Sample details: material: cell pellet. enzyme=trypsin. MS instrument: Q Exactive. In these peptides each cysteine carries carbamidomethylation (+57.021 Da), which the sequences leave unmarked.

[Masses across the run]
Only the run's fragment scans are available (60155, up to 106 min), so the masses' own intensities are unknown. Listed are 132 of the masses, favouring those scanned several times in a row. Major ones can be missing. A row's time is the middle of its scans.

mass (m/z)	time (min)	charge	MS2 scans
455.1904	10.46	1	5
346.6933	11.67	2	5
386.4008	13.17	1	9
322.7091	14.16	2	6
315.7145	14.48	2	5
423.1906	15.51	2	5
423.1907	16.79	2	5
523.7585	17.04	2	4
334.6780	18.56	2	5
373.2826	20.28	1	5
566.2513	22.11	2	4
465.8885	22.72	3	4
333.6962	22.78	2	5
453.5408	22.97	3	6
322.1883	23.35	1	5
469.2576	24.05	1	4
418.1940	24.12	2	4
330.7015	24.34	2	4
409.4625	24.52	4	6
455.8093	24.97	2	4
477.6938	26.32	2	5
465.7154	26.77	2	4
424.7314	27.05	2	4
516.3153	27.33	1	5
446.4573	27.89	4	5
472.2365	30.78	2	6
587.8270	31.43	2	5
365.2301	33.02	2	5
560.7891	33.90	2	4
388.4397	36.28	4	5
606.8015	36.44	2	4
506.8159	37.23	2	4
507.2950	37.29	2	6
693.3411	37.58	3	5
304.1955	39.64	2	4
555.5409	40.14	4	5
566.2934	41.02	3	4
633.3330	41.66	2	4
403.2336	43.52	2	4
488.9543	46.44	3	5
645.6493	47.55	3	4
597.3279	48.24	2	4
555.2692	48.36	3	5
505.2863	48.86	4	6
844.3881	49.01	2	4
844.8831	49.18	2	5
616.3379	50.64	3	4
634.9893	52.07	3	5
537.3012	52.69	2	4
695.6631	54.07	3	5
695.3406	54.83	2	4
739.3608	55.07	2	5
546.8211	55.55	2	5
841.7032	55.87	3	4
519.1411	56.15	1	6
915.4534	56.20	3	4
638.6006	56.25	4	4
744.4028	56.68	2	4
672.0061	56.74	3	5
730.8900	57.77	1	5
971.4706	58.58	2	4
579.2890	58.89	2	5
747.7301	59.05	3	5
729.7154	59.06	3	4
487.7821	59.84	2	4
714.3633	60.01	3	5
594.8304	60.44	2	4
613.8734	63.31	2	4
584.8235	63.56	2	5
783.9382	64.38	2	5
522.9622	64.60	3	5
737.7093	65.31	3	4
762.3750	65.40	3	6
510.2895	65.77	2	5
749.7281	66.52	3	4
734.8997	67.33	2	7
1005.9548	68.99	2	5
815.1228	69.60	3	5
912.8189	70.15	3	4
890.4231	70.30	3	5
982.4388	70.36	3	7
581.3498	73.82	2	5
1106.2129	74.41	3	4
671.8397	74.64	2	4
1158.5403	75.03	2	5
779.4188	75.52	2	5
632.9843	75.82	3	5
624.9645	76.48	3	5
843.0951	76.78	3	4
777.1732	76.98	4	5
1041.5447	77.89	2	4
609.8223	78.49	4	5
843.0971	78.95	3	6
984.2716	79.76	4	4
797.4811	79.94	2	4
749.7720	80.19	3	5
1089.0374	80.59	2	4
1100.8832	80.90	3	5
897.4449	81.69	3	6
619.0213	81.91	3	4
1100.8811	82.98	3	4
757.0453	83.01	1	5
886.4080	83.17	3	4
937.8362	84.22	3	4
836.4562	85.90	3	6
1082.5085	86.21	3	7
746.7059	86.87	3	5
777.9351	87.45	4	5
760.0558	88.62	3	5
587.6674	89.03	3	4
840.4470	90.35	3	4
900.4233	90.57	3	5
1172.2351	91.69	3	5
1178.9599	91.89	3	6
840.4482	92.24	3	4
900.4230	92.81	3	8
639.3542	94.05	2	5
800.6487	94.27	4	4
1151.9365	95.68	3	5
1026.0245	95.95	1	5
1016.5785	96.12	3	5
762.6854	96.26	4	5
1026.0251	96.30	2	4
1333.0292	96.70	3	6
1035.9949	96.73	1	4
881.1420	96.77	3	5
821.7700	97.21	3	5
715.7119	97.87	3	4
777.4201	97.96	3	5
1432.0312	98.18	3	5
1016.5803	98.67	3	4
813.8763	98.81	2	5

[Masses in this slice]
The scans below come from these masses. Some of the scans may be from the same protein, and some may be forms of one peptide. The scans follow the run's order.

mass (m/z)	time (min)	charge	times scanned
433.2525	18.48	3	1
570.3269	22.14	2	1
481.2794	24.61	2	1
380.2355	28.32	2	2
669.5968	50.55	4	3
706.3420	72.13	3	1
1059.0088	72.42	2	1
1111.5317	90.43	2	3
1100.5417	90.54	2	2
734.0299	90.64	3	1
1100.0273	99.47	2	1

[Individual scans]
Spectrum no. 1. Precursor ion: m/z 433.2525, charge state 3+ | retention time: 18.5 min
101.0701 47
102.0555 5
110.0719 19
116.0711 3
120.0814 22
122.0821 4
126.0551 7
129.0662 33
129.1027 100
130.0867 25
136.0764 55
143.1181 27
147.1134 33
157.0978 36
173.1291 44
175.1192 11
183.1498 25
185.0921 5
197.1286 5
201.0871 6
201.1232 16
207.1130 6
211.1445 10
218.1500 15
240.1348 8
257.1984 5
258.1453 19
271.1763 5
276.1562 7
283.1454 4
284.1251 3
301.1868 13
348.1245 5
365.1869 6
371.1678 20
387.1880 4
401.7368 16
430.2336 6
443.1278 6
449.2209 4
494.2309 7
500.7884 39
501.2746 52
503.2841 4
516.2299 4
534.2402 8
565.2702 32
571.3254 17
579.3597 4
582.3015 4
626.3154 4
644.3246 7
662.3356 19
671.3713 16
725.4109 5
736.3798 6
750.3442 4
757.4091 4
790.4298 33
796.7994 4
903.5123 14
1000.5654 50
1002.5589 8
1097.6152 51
Best match: ISPPIKKEEEK
Posterior probability: 99%
Fragment assignments:
101.0701 47 ?
102.0555 5 immonium E
110.0719 19 ?
116.0711 3 ?
120.0814 22 ?
122.0821 4 ?
126.0551 7 ?
129.0662 33 ?
129.1027 100 y(1)-18
130.0867 25 y(1)-17
136.0764 55 ?
143.1181 27 ?
147.1134 33 y(1)
157.0978 36 ?
173.1291 44 a(2)
175.1192 11 ?
183.1498 25 ?
185.0921 5 ?
197.1286 5 ?
201.0871 6 ?
201.1232 16 b(2)
207.1130 6 ?
211.1445 10 ?
218.1500 15 ?
240.1348 8 ?
257.1984 5 ?
258.1453 19 y(2)-18
271.1763 5 ?
276.1562 7 y(2)
283.1454 4 ?
284.1251 3 ?
301.1868 13 ?
348.1245 5 ?
365.1869 6 ?
371.1678 20 ?
387.1880 4 y(3)-18
401.7368 16 ?
430.2336 6 ?
443.1278 6 ?
449.2209 4 ?
494.2309 7 ?
500.7884 39 y(8)^2+
501.2746 52 ?
503.2841 4 b(9)-17^2+
516.2299 4 y(4)-18
534.2402 8 y(4)
565.2702 32 ?
571.3254 17 ?
579.3597 4 ?
582.3015 4 ?
626.3154 4 ?
644.3246 7 y(5)-18
662.3356 19 y(5)
671.3713 16 ?
725.4109 5 ?
736.3798 6 ?
750.3442 4 ?
757.4091 4 ?
790.4298 33 y(6)
796.7994 4 ?
903.5123 14 y(7)
1000.5654 50 y(8)
1002.5589 8 ?
1097.6152 51 y(9)

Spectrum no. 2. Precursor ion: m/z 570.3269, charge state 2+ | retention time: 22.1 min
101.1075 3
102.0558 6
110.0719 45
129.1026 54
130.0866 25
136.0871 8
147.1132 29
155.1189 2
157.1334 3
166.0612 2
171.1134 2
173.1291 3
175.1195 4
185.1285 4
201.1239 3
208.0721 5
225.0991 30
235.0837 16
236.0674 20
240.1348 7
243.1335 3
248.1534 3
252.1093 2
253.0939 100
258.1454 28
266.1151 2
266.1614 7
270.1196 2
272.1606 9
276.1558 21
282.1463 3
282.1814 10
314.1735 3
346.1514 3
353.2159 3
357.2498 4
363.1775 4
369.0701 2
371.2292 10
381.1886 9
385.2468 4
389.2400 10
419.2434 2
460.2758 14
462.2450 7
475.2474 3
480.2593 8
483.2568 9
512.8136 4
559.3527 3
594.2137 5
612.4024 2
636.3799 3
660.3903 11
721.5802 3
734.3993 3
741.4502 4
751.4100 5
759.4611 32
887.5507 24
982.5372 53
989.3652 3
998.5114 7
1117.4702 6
Best match: DHKVTVALEK
Posterior probability: 99%
Fragment assignments:
101.1075 3 immonium K
102.0558 6 immonium E
110.0719 45 immonium H
129.1026 54 y(1)-18
130.0866 25 y(1)-17
136.0871 8 ?
147.1132 29 y(1)
155.1189 2 ?
157.1334 3 internal-AL-28
166.0612 2 ?
171.1134 2 internal-VA
173.1291 3 internal-VT-28
175.1195 4 ?
185.1285 4 internal-AL
201.1239 3 internal-VT
208.0721 5 ?
225.0991 30 a(2)
235.0837 16 b(2)-18
236.0674 20 ?
240.1348 7 ?
243.1335 3 internal-LE
248.1534 3 ?
252.1093 2 ?
253.0939 100 b(2)
258.1454 28 y(2)-18
266.1151 2 ?
266.1614 7 internal-HK
270.1196 2 ?
272.1606 9 internal-TVA
276.1558 21 y(2)
282.1463 3 ?
282.1814 10 ?
314.1735 3 internal-ALE
346.1514 3 ?
353.2159 3 ?
357.2498 4 ?
363.1775 4 b(3)-18
369.0701 2 ?
371.2292 10 y(3)-18
381.1886 9 b(3)
385.2468 4 internal-TVAL
389.2400 10 y(3)
419.2434 2 ?
460.2758 14 y(4)
462.2450 7 b(4)-18
475.2474 3 ?
480.2593 8 b(4)
483.2568 9 ?
512.8136 4 y(9)^2+
559.3527 3 ?
594.2137 5 ?
612.4024 2 ?
636.3799 3 ?
660.3903 11 y(6)
721.5802 3 ?
734.3993 3 ?
741.4502 4 y(7)-18
751.4100 5 b(7)
759.4611 32 y(7)
887.5507 24 y(8)
982.5372 53 ?
989.3652 3 ?
998.5114 7 ?
1117.4702 6 ?

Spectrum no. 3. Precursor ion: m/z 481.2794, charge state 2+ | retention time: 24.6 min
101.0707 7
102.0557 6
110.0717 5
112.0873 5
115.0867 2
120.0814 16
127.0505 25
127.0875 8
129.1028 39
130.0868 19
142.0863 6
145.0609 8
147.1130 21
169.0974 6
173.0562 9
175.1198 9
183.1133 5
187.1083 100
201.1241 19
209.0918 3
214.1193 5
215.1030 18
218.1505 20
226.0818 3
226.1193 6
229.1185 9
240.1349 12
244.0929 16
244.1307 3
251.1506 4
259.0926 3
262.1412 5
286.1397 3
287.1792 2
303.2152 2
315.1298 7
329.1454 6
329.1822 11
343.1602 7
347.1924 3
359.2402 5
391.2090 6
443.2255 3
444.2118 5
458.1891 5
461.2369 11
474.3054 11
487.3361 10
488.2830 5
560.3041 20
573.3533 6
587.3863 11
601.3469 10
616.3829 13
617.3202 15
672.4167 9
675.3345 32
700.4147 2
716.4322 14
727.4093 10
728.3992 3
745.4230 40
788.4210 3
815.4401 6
Best match: FSRPLVDK
Posterior probability: 90%
Fragment assignments:
101.0707 7 ?
102.0557 6 ?
110.0717 5 ?
112.0873 5 immonium R-17
115.0867 2 ?
120.0814 16 immonium F
127.0505 25 ?
127.0875 8 ?
129.1028 39 y(1)-18
130.0868 19 y(1)-17
142.0863 6 ?
145.0609 8 ?
147.1130 21 y(1)
169.0974 6 ?
173.0562 9 ?
175.1198 9 ?
183.1133 5 ?
187.1083 100 ?
201.1241 19 ?
209.0918 3 ?
214.1193 5 ?
215.1030 18 ?
218.1505 20 ?
226.0818 3 ?
226.1193 6 ?
229.1185 9 ?
240.1349 12 ?
244.0929 16 ?
244.1307 3 y(2)-18
251.1506 4 ?
259.0926 3 ?
262.1412 5 y(2)
286.1397 3 ?
287.1792 2 ?
303.2152 2 ?
315.1298 7 ?
329.1454 6 ?
329.1822 11 ?
343.1602 7 ?
347.1924 3 ?
359.2402 5 ?
391.2090 6 b(3)
443.2255 3 ?
444.2118 5 ?
458.1891 5 ?
461.2369 11 ?
474.3054 11 ?
487.3361 10 ?
488.2830 5 ?
560.3041 20 ?
573.3533 6 a(5)
587.3863 11 ?
601.3469 10 b(5)
616.3829 13 ?
617.3202 15 ?
672.4167 9 a(6)
675.3345 32 ?
700.4147 2 b(6)
716.4322 14 ?
727.4093 10 ?
728.3992 3 ?
745.4230 40 ?
788.4210 3 ?
815.4401 6 b(7)
Looks chimeric with: GDLDVNEAK, 2+, precursor 480.74. Ions: b(2) 173.06; y(2) 218.15; b(3) 286.14; y(3) 347.19; y(4) 461.24; y(5) 560.30; y(6) 675.33; y(7) 788.42

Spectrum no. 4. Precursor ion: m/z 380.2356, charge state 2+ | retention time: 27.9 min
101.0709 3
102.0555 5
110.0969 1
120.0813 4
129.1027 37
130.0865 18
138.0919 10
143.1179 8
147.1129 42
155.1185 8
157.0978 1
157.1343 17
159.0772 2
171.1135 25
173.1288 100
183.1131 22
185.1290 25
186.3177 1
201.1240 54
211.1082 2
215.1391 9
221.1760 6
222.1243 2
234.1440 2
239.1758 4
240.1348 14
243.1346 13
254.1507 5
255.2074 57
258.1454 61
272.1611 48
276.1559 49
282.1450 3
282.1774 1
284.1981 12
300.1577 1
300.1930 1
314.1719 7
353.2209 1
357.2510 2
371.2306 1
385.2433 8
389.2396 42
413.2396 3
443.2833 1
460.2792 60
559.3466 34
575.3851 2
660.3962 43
Relative to scan 2, the neutral mass is about 380.18 Da lighter. Recurring here: that scan's y(1), y(2), y(3), y(4) and y(6). Shifted by that mass: scan 2's b(7) to 371.23 (b(4) here).
Best match: VTVALEK
Posterior probability: 99%
Fragment assignments:
101.0709 3 ?
102.0555 5 immonium E
110.0969 1 ?
120.0813 4 ?
129.1027 37 y(1)-18
130.0865 18 y(1)-17
138.0919 10 ?
143.1179 8 internal-VA-28
147.1129 42 y(1)
155.1185 8 ?
157.0978 1 ?
157.1343 17 internal-AL-28
159.0772 2 ?
171.1135 25 internal-VA
173.1288 100 a(2)
183.1131 22 b(2)-18
185.1290 25 internal-AL
186.3177 1 ?
201.1240 54 b(2)
211.1082 2 ?
215.1391 9 internal-LE-28
221.1760 6 ?
222.1243 2 ?
234.1440 2 ?
239.1758 4 ?
240.1348 14 ?
243.1346 13 internal-LE
254.1507 5 internal-TVA-18
255.2074 57 ?
258.1454 61 y(2)-18
272.1611 48 internal-TVA
276.1559 49 y(2)
282.1450 3 ?
282.1774 1 ?
284.1981 12 internal-VAL
300.1577 1 ?
300.1930 1 b(3)
314.1719 7 internal-ALE
353.2209 1 b(4)-18
357.2510 2 ?
371.2306 1 b(4)
385.2433 8 internal-TVAL
389.2396 42 y(3)
413.2396 3 internal-VALE
443.2833 1 ?
460.2792 60 y(4)
559.3466 34 y(5)
575.3851 2 ?
660.3962 43 y(6)

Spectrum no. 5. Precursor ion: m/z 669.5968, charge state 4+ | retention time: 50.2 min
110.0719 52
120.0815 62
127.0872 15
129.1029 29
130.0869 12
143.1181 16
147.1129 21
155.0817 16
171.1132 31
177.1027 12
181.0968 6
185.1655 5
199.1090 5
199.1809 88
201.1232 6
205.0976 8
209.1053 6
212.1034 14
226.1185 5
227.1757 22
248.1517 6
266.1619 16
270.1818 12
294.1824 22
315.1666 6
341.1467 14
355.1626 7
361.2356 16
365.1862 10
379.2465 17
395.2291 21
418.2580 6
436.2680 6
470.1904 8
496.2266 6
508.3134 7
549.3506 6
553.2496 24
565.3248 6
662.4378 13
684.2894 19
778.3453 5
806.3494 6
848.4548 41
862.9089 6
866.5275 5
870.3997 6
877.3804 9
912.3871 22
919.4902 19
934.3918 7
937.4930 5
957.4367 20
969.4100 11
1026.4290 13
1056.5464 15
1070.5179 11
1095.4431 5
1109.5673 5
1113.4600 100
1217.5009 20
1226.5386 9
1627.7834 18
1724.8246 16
Best match: HKIPTIGFGPGAEDQAHAPNEITFK
Posterior probability: 90%
Fragment assignments:
110.0719 52 immonium H
120.0815 62 immonium F
127.0872 15 b(3)^3+
129.1029 29 y(1)-18
130.0869 12 y(1)-17
143.1181 16 ?
147.1129 21 y(1)
155.0817 16 ?
171.1132 31 ?
177.1027 12 ?
181.0968 6 ?
185.1655 5 ?
199.1090 5 ?
199.1809 88 ?
201.1232 6 ?
205.0976 8 ?
209.1053 6 ?
212.1034 14 internal-GPG
226.1185 5 internal-PGA
227.1757 22 ?
248.1517 6 b(2)-18
266.1619 16 b(2)
270.1818 12 ?
294.1824 22 y(2)
315.1666 6 ?
341.1467 14 internal-PNE
355.1626 7 internal-PGAE
361.2356 16 b(3)-18
365.1862 10 ?
379.2465 17 b(3)
395.2291 21 y(3)
418.2580 6 ?
436.2680 6 ?
470.1904 8 internal-PGAED
496.2266 6 ?
508.3134 7 y(4)
549.3506 6 ?
553.2496 24 ?
565.3248 6 ?
662.4378 13 ?
684.2894 19 ?
778.3453 5 ?
806.3494 6 ?
848.4548 41 y(7)
862.9089 6 y(16)^2+
866.5275 5 ?
870.3997 6 ?
877.3804 9 ?
912.3871 22 ?
919.4902 19 y(8)
934.3918 7 ?
937.4930 5 ?
957.4367 20 ?
969.4100 11 ?
1026.4290 13 ?
1056.5464 15 y(9)
1070.5179 11 ?
1095.4431 5 ?
1109.5673 5 y(10)-18
1113.4600 100 ?
1217.5009 20 ?
1226.5386 9 ?
1627.7834 18 y(15)
1724.8246 16 y(16)
Looks chimeric with: IISGGPMMGMSMK, 2+, precursor 670.32. Ions: b(2) 227.18; y(3) 365.19; y(4) 496.23; y(5) 553.25; y(6) 684.29; y(8) 912.39; y(9) 969.41; y(10) 1026.43; y(11) 1113.46; y(12) 1226.54

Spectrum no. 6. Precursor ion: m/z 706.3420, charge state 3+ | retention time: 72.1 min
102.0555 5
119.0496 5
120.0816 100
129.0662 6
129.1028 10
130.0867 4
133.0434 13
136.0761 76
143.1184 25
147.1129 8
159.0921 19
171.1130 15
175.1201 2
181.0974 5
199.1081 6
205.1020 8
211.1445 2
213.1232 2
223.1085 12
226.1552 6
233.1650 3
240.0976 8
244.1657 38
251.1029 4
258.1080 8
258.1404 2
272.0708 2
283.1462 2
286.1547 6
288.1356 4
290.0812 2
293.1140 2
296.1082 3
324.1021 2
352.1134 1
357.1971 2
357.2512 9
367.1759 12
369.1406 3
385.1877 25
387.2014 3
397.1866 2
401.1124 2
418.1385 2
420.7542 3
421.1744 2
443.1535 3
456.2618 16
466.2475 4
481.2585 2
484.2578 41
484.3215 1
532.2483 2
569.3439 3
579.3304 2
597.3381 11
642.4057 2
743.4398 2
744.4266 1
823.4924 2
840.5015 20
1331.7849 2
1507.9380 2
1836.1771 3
Best match: GLSYEQECYFPTWVIPK
Posterior probability: 99%
Fragment assignments:
102.0555 5 immonium E
119.0496 5 ?
120.0816 100 immonium F
129.0662 6 ?
129.1028 10 y(1)-18
130.0867 4 y(1)-17
133.0434 13 immonium C(cam)
136.0761 76 immonium Y
143.1184 25 a(2)
147.1129 8 y(1)
159.0921 19 immonium W
171.1130 15 b(2)
175.1201 2 ?
181.0974 5 internal-PT-18
199.1081 6 internal-PT
205.1020 8 ?
211.1445 2 internal-IP
213.1232 2 ?
223.1085 12 internal-SY-28
226.1552 6 y(2)-18
233.1650 3 ?
240.0976 8 internal-EQ-18
244.1657 38 y(2)
251.1029 4 internal-SY
258.1080 8 internal-EQ
258.1404 2 b(3)
272.0708 2 internal-EC-18
283.1462 2 ?
286.1547 6 internal-WV
288.1356 4 internal-TW
290.0812 2 internal-EC
293.1140 2 internal-YE
296.1082 3 internal-CY-28
324.1021 2 internal-CY
352.1134 1 ?
357.1971 2 ?
357.2512 9 y(3)
367.1759 12 internal-PTW-18
369.1406 3 ?
385.1877 25 internal-PTW
387.2014 3 internal-TWV
397.1866 2 ?
401.1124 2 ?
418.1385 2 internal-QEC
420.7542 3 y(7)^2+
421.1744 2 internal-YEQ
443.1535 3 ?
456.2618 16 ?
466.2475 4 ?
481.2585 2 ?
484.2578 41 internal-PTWV
484.3215 1 ?
532.2483 2 b(5)-18
569.3439 3 ?
579.3304 2 ?
597.3381 11 internal-PTWVI
642.4057 2 y(5)
743.4398 2 y(6)
744.4266 1 ?
823.4924 2 ?
840.5015 20 y(7)
1331.7849 2 ?
1507.9380 2 ?
1836.1771 3 ?

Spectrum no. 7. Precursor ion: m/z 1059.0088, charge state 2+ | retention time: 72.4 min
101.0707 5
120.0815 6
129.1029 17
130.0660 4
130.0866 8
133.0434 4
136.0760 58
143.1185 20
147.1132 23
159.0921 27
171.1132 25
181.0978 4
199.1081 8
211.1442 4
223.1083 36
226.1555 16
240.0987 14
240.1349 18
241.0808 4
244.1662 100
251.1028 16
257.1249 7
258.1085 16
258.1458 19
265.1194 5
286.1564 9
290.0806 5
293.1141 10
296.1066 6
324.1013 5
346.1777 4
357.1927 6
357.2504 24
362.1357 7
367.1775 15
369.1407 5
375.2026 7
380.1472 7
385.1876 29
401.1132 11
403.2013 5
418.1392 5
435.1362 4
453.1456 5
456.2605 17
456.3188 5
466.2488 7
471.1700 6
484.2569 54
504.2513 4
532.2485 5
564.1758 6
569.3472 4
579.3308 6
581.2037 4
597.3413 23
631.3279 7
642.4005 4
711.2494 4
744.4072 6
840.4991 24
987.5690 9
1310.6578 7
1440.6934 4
The same neutral mass as scan 6, at another charge and at about the same time. The peaks in common include scan 6's b(2), b(3), y(1), y(2), y(3), y(5) and y(7).
Best match: GLSYEQECYFPTWVIPK
Posterior probability: 99%
Fragment assignments:
101.0707 5 immonium Q
120.0815 6 immonium F
129.1029 17 y(1)-18
130.0660 4 ?
130.0866 8 y(1)-17
133.0434 4 immonium C(cam)
136.0760 58 immonium Y
143.1185 20 a(2)
147.1132 23 y(1)
159.0921 27 immonium W
171.1132 25 b(2)
181.0978 4 internal-PT-18
199.1081 8 internal-PT
211.1442 4 internal-IP
223.1083 36 internal-SY-28
226.1555 16 y(2)-18
240.0987 14 internal-EQ-18
240.1349 18 b(3)-18
241.0808 4 ?
244.1662 100 y(2)
251.1028 16 internal-SY
257.1249 7 ?
258.1085 16 internal-EQ
258.1458 19 b(3)
265.1194 5 internal-YE-28
286.1564 9 internal-WV
290.0806 5 internal-EC
293.1141 10 internal-YE
296.1066 6 internal-CY-28
324.1013 5 internal-CY
346.1777 4 internal-FPT
357.1927 6 ?
357.2504 24 y(3)
362.1357 7 internal-SYE-18
367.1775 15 internal-PTW-18
369.1407 5 ?
375.2026 7 ?
380.1472 7 internal-SYE
385.1876 29 internal-PTW
401.1132 11 ?
403.2013 5 b(4)-18
418.1392 5 internal-QEC
435.1362 4 internal-ECY-18
453.1456 5 internal-ECY
456.2605 17 ?
456.3188 5 y(4)
466.2488 7 ?
471.1700 6 internal-CYF
484.2569 54 internal-PTWV
504.2513 4 ?
532.2485 5 ?
564.1758 6 ?
569.3472 4 ?
579.3308 6 ?
581.2037 4 internal-QECY
597.3413 23 internal-PTWVI
631.3279 7 ?
642.4005 4 y(5)
711.2494 4 ?
744.4072 6 ?
840.4991 24 y(7)
987.5690 9 y(8)
1310.6578 7 y(10)
1440.6934 4 ?

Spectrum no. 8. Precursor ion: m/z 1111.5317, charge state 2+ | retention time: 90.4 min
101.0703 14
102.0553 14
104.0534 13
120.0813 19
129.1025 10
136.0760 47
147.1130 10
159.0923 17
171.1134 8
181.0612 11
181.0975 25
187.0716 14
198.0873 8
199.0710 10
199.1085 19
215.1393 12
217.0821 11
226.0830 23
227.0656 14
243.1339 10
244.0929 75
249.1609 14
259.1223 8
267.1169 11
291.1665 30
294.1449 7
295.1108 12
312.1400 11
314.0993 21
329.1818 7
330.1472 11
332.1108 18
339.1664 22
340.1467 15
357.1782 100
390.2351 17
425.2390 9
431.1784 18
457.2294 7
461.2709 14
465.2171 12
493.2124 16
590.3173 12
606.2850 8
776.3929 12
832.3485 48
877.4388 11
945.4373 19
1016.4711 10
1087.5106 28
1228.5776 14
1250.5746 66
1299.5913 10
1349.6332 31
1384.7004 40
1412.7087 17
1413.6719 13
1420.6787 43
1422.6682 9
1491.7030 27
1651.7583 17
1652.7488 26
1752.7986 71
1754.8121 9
Best match: QDLITCAAVYAALPTMYIEG, carrying a sodium ion in place of a proton (+21.982 Da) at an undetermined site
Posterior probability: 85%
Could also be: DQLITCAAVYAALPTMYIEG and a sodium ion in place of a proton (+21.982 Da), position not fixed by the fragments, probability 5%
Fragment assignments, assuming the first:
101.0703 14 a(1)
102.0553 14 ?
104.0534 13 immonium M
120.0813 19 ?
129.1025 10 ?
136.0760 47 immonium Y
147.1130 10 ?
159.0923 17 ?
171.1134 8 internal-AV
181.0612 11 ?
181.0975 25 internal-PT-18
187.0716 14 ?
198.0873 8 ?
199.0710 10 ?
199.1085 19 internal-PT
215.1393 12 internal-IT
217.0821 11 ?
226.0830 23 b(2)-18
227.0656 14 y(2)
243.1339 10 ?
244.0929 75 b(2)
249.1609 14 ?
259.1223 8 ?
267.1169 11 internal-MY-28
291.1665 30 ?
294.1449 7 ?
295.1108 12 internal-MY
312.1400 11 internal-PTM-18
314.0993 21 ?
329.1818 7 a(3)
330.1472 11 internal-PTM
332.1108 18 ?
339.1664 22 b(3)-18
340.1467 15 y(3)
357.1782 100 b(3)
390.2351 17 ?
425.2390 9 ?
431.1784 18 ?
457.2294 7 ?
461.2709 14 ?
465.2171 12 ?
493.2124 16 internal-PTMY
590.3173 12 ?
606.2850 8 ?
776.3929 12 ?
832.3485 48 y(7)
877.4388 11 ?
945.4373 19 y(8)
1016.4711 10 y(9)
1087.5106 28 y(10)
1228.5776 14 ?
1250.5746 66 y(11)
1299.5913 10 ?
1349.6332 31 y(12)
1384.7004 40 ?
1412.7087 17 ?
1413.6719 13 ?
1420.6787 43 y(13)
1422.6682 9 ?
1491.7030 27 y(14)
1651.7583 17 y(15)
1652.7488 26 y(15) isotope
1752.7986 71 y(16)
1754.8121 9 ?

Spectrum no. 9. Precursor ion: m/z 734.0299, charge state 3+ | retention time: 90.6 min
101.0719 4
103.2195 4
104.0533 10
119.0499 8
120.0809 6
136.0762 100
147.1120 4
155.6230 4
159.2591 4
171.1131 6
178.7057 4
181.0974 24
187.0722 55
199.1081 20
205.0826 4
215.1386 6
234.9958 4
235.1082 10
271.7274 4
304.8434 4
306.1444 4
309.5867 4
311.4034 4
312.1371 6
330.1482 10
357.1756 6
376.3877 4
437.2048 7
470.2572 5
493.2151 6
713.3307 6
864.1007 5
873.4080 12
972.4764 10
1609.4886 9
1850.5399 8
Best match: QDLITCAAVYAALPTMYIEG
Posterior probability: 90%
Fragment assignments:
101.0719 4 a(1)
103.2195 4 ?
104.0533 10 immonium M
119.0499 8 ?
120.0809 6 ?
136.0762 100 immonium Y
147.1120 4 ?
155.6230 4 ?
159.2591 4 ?
171.1131 6 internal-AV
178.7057 4 ?
181.0974 24 internal-PT-18
187.0722 55 y(2)-18
199.1081 20 internal-PT
205.0826 4 y(2)
215.1386 6 internal-IT
234.9958 4 ?
235.1082 10 internal-YA
271.7274 4 ?
304.8434 4 ?
306.1444 4 internal-YAA
309.5867 4 ?
311.4034 4 ?
312.1371 6 internal-PTM-18
330.1482 10 internal-PTM
357.1756 6 b(3)
376.3877 4 ?
437.2048 7 ?
470.2572 5 b(4)
493.2151 6 ?
713.3307 6 ?
864.1007 5 ?
873.4080 12 b(8)
972.4764 10 b(9)
1609.4886 9 ?
1850.5399 8 ?

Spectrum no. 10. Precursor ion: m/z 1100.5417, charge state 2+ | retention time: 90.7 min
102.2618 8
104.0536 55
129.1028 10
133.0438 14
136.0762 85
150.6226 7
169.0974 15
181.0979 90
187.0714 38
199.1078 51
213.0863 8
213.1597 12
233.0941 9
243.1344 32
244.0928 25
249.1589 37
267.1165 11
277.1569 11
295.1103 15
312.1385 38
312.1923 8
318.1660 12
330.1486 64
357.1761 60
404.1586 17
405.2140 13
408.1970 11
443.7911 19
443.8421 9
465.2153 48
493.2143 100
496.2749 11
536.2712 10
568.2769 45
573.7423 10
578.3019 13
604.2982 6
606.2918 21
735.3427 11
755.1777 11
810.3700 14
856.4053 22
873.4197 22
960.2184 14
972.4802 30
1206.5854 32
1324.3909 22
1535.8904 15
Same neutral mass as scan 9, at another charge and at about the same time. Shared peaks include scan 9's b(3), b(8) and b(9).
Best match: QDLITCAAVYAALPTMYIEG
Posterior probability: 90%
Fragment assignments:
102.2618 8 ?
104.0536 55 immonium M
129.1028 10 ?
133.0438 14 immonium C(cam)
136.0762 85 immonium Y
150.6226 7 ?
169.0974 15 ?
181.0979 90 ?
187.0714 38 y(2)-18
199.1078 51 ?
213.0863 8 ?
213.1597 12 ?
233.0941 9 ?
243.1344 32 ?
244.0928 25 b(2)
249.1589 37 ?
267.1165 11 ?
277.1569 11 ?
295.1103 15 ?
312.1385 38 internal-PTM-18
312.1923 8 internal-LPT
318.1660 12 y(3)
330.1486 64 internal-PTM
357.1761 60 b(3)
404.1586 17 internal-TCAA
405.2140 13 internal-AAVY
408.1970 11 internal-MYI
443.7911 19 ?
443.8421 9 ?
465.2153 48 ?
493.2143 100 internal-PTMY
496.2749 11 ?
536.2712 10 ?
568.2769 45 ?
573.7423 10 ?
578.3019 13 ?
604.2982 6 ?
606.2918 21 internal-PTMYI
735.3427 11 internal-PTMYIE
755.1777 11 ?
810.3700 14 y(7)
856.4053 22 ?
873.4197 22 b(8)
960.2184 14 ?
972.4802 30 b(9)
1206.5854 32 b(11)
1324.3909 22 ?
1535.8904 15 ?

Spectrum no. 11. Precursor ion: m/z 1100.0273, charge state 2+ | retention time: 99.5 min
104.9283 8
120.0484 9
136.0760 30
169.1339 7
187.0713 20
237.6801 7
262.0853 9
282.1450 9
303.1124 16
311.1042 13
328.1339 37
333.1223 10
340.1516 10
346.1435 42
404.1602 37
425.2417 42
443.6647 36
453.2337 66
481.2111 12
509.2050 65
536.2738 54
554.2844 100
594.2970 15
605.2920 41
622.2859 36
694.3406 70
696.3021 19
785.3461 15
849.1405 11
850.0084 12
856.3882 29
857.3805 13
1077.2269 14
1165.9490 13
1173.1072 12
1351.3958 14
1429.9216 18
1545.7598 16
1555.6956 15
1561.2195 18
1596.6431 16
Best match: [Gln->pyro-Glu]-QDLITCAAVYAALPTM[Oxidation]YIEG
Posterior probability: 90%
Fragment assignments:
104.9283 8 ?
120.0484 9 ?
136.0760 30 immonium Y
169.1339 7 ?
187.0713 20 y(2)-18
237.6801 7 ?
262.0853 9 ?
282.1450 9 ?
303.1124 16 internal-CAA
311.1042 13 ?
328.1339 37 internal-PTM[Oxidation]-18
333.1223 10 internal-TCA
340.1516 10 b(3)
346.1435 42 internal-PTM[Oxidation]
404.1602 37 internal-TCAA
425.2417 42 a(4)
443.6647 36 ?
453.2337 66 b(4)
481.2111 12 ?
509.2050 65 internal-PTM[Oxidation]Y
536.2738 54 b(5)-18
554.2844 100 b(5)
594.2970 15 ?
605.2920 41 ?
622.2859 36 ?
694.3406 70 ?
696.3021 19 b(6)-18
785.3461 15 b(7)
849.1405 11 ?
850.0084 12 ?
856.3882 29 b(8)
857.3805 13 ?
1077.2269 14 ?
1165.9490 13 ?
1173.1072 12 ?
1351.3958 14 ?
1429.9216 18 ?
1545.7598 16 ?
1555.6956 15 ?
1561.2195 18 ?
1596.6431 16 ?

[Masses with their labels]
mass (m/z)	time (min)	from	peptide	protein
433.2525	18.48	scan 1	ISPPIKKEEEK	ygeY
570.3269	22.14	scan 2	DHKVTVALEK	ygeY
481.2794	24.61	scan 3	FSRPLVDK	ygeY
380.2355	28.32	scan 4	VTVALEK	ygeY
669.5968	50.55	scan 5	HKIPTIGFGPGAEDQAHAPNEITFK	ygeY
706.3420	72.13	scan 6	GLSYEQECYFPTWVIPK	ygeY
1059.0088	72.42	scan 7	GLSYEQECYFPTWVIPK	ygeY
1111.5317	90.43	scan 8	QDLITCAAVYAALPTMYIEG, carrying a sodium ion in place of a proton (+21.982 Da) at an undetermined site	ygeY
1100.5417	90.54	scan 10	QDLITCAAVYAALPTMYIEG	ygeY
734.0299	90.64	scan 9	QDLITCAAVYAALPTMYIEG	ygeY
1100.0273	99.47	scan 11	[Gln->pyro-Glu]-QDLITCAAVYAALPTM[Oxidation]YIEG	ygeY

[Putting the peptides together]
- Scans 1, 2, 3, 4, 5, 6, 7, 8, 9, 10 and 11: 7 peptides of Putative peptidase (ygeY, A0A0B7GUD4, Treponema phagedenis). These scans cover residues 326-352, 363-373, 375-382 and 396-440 of its 440 residues.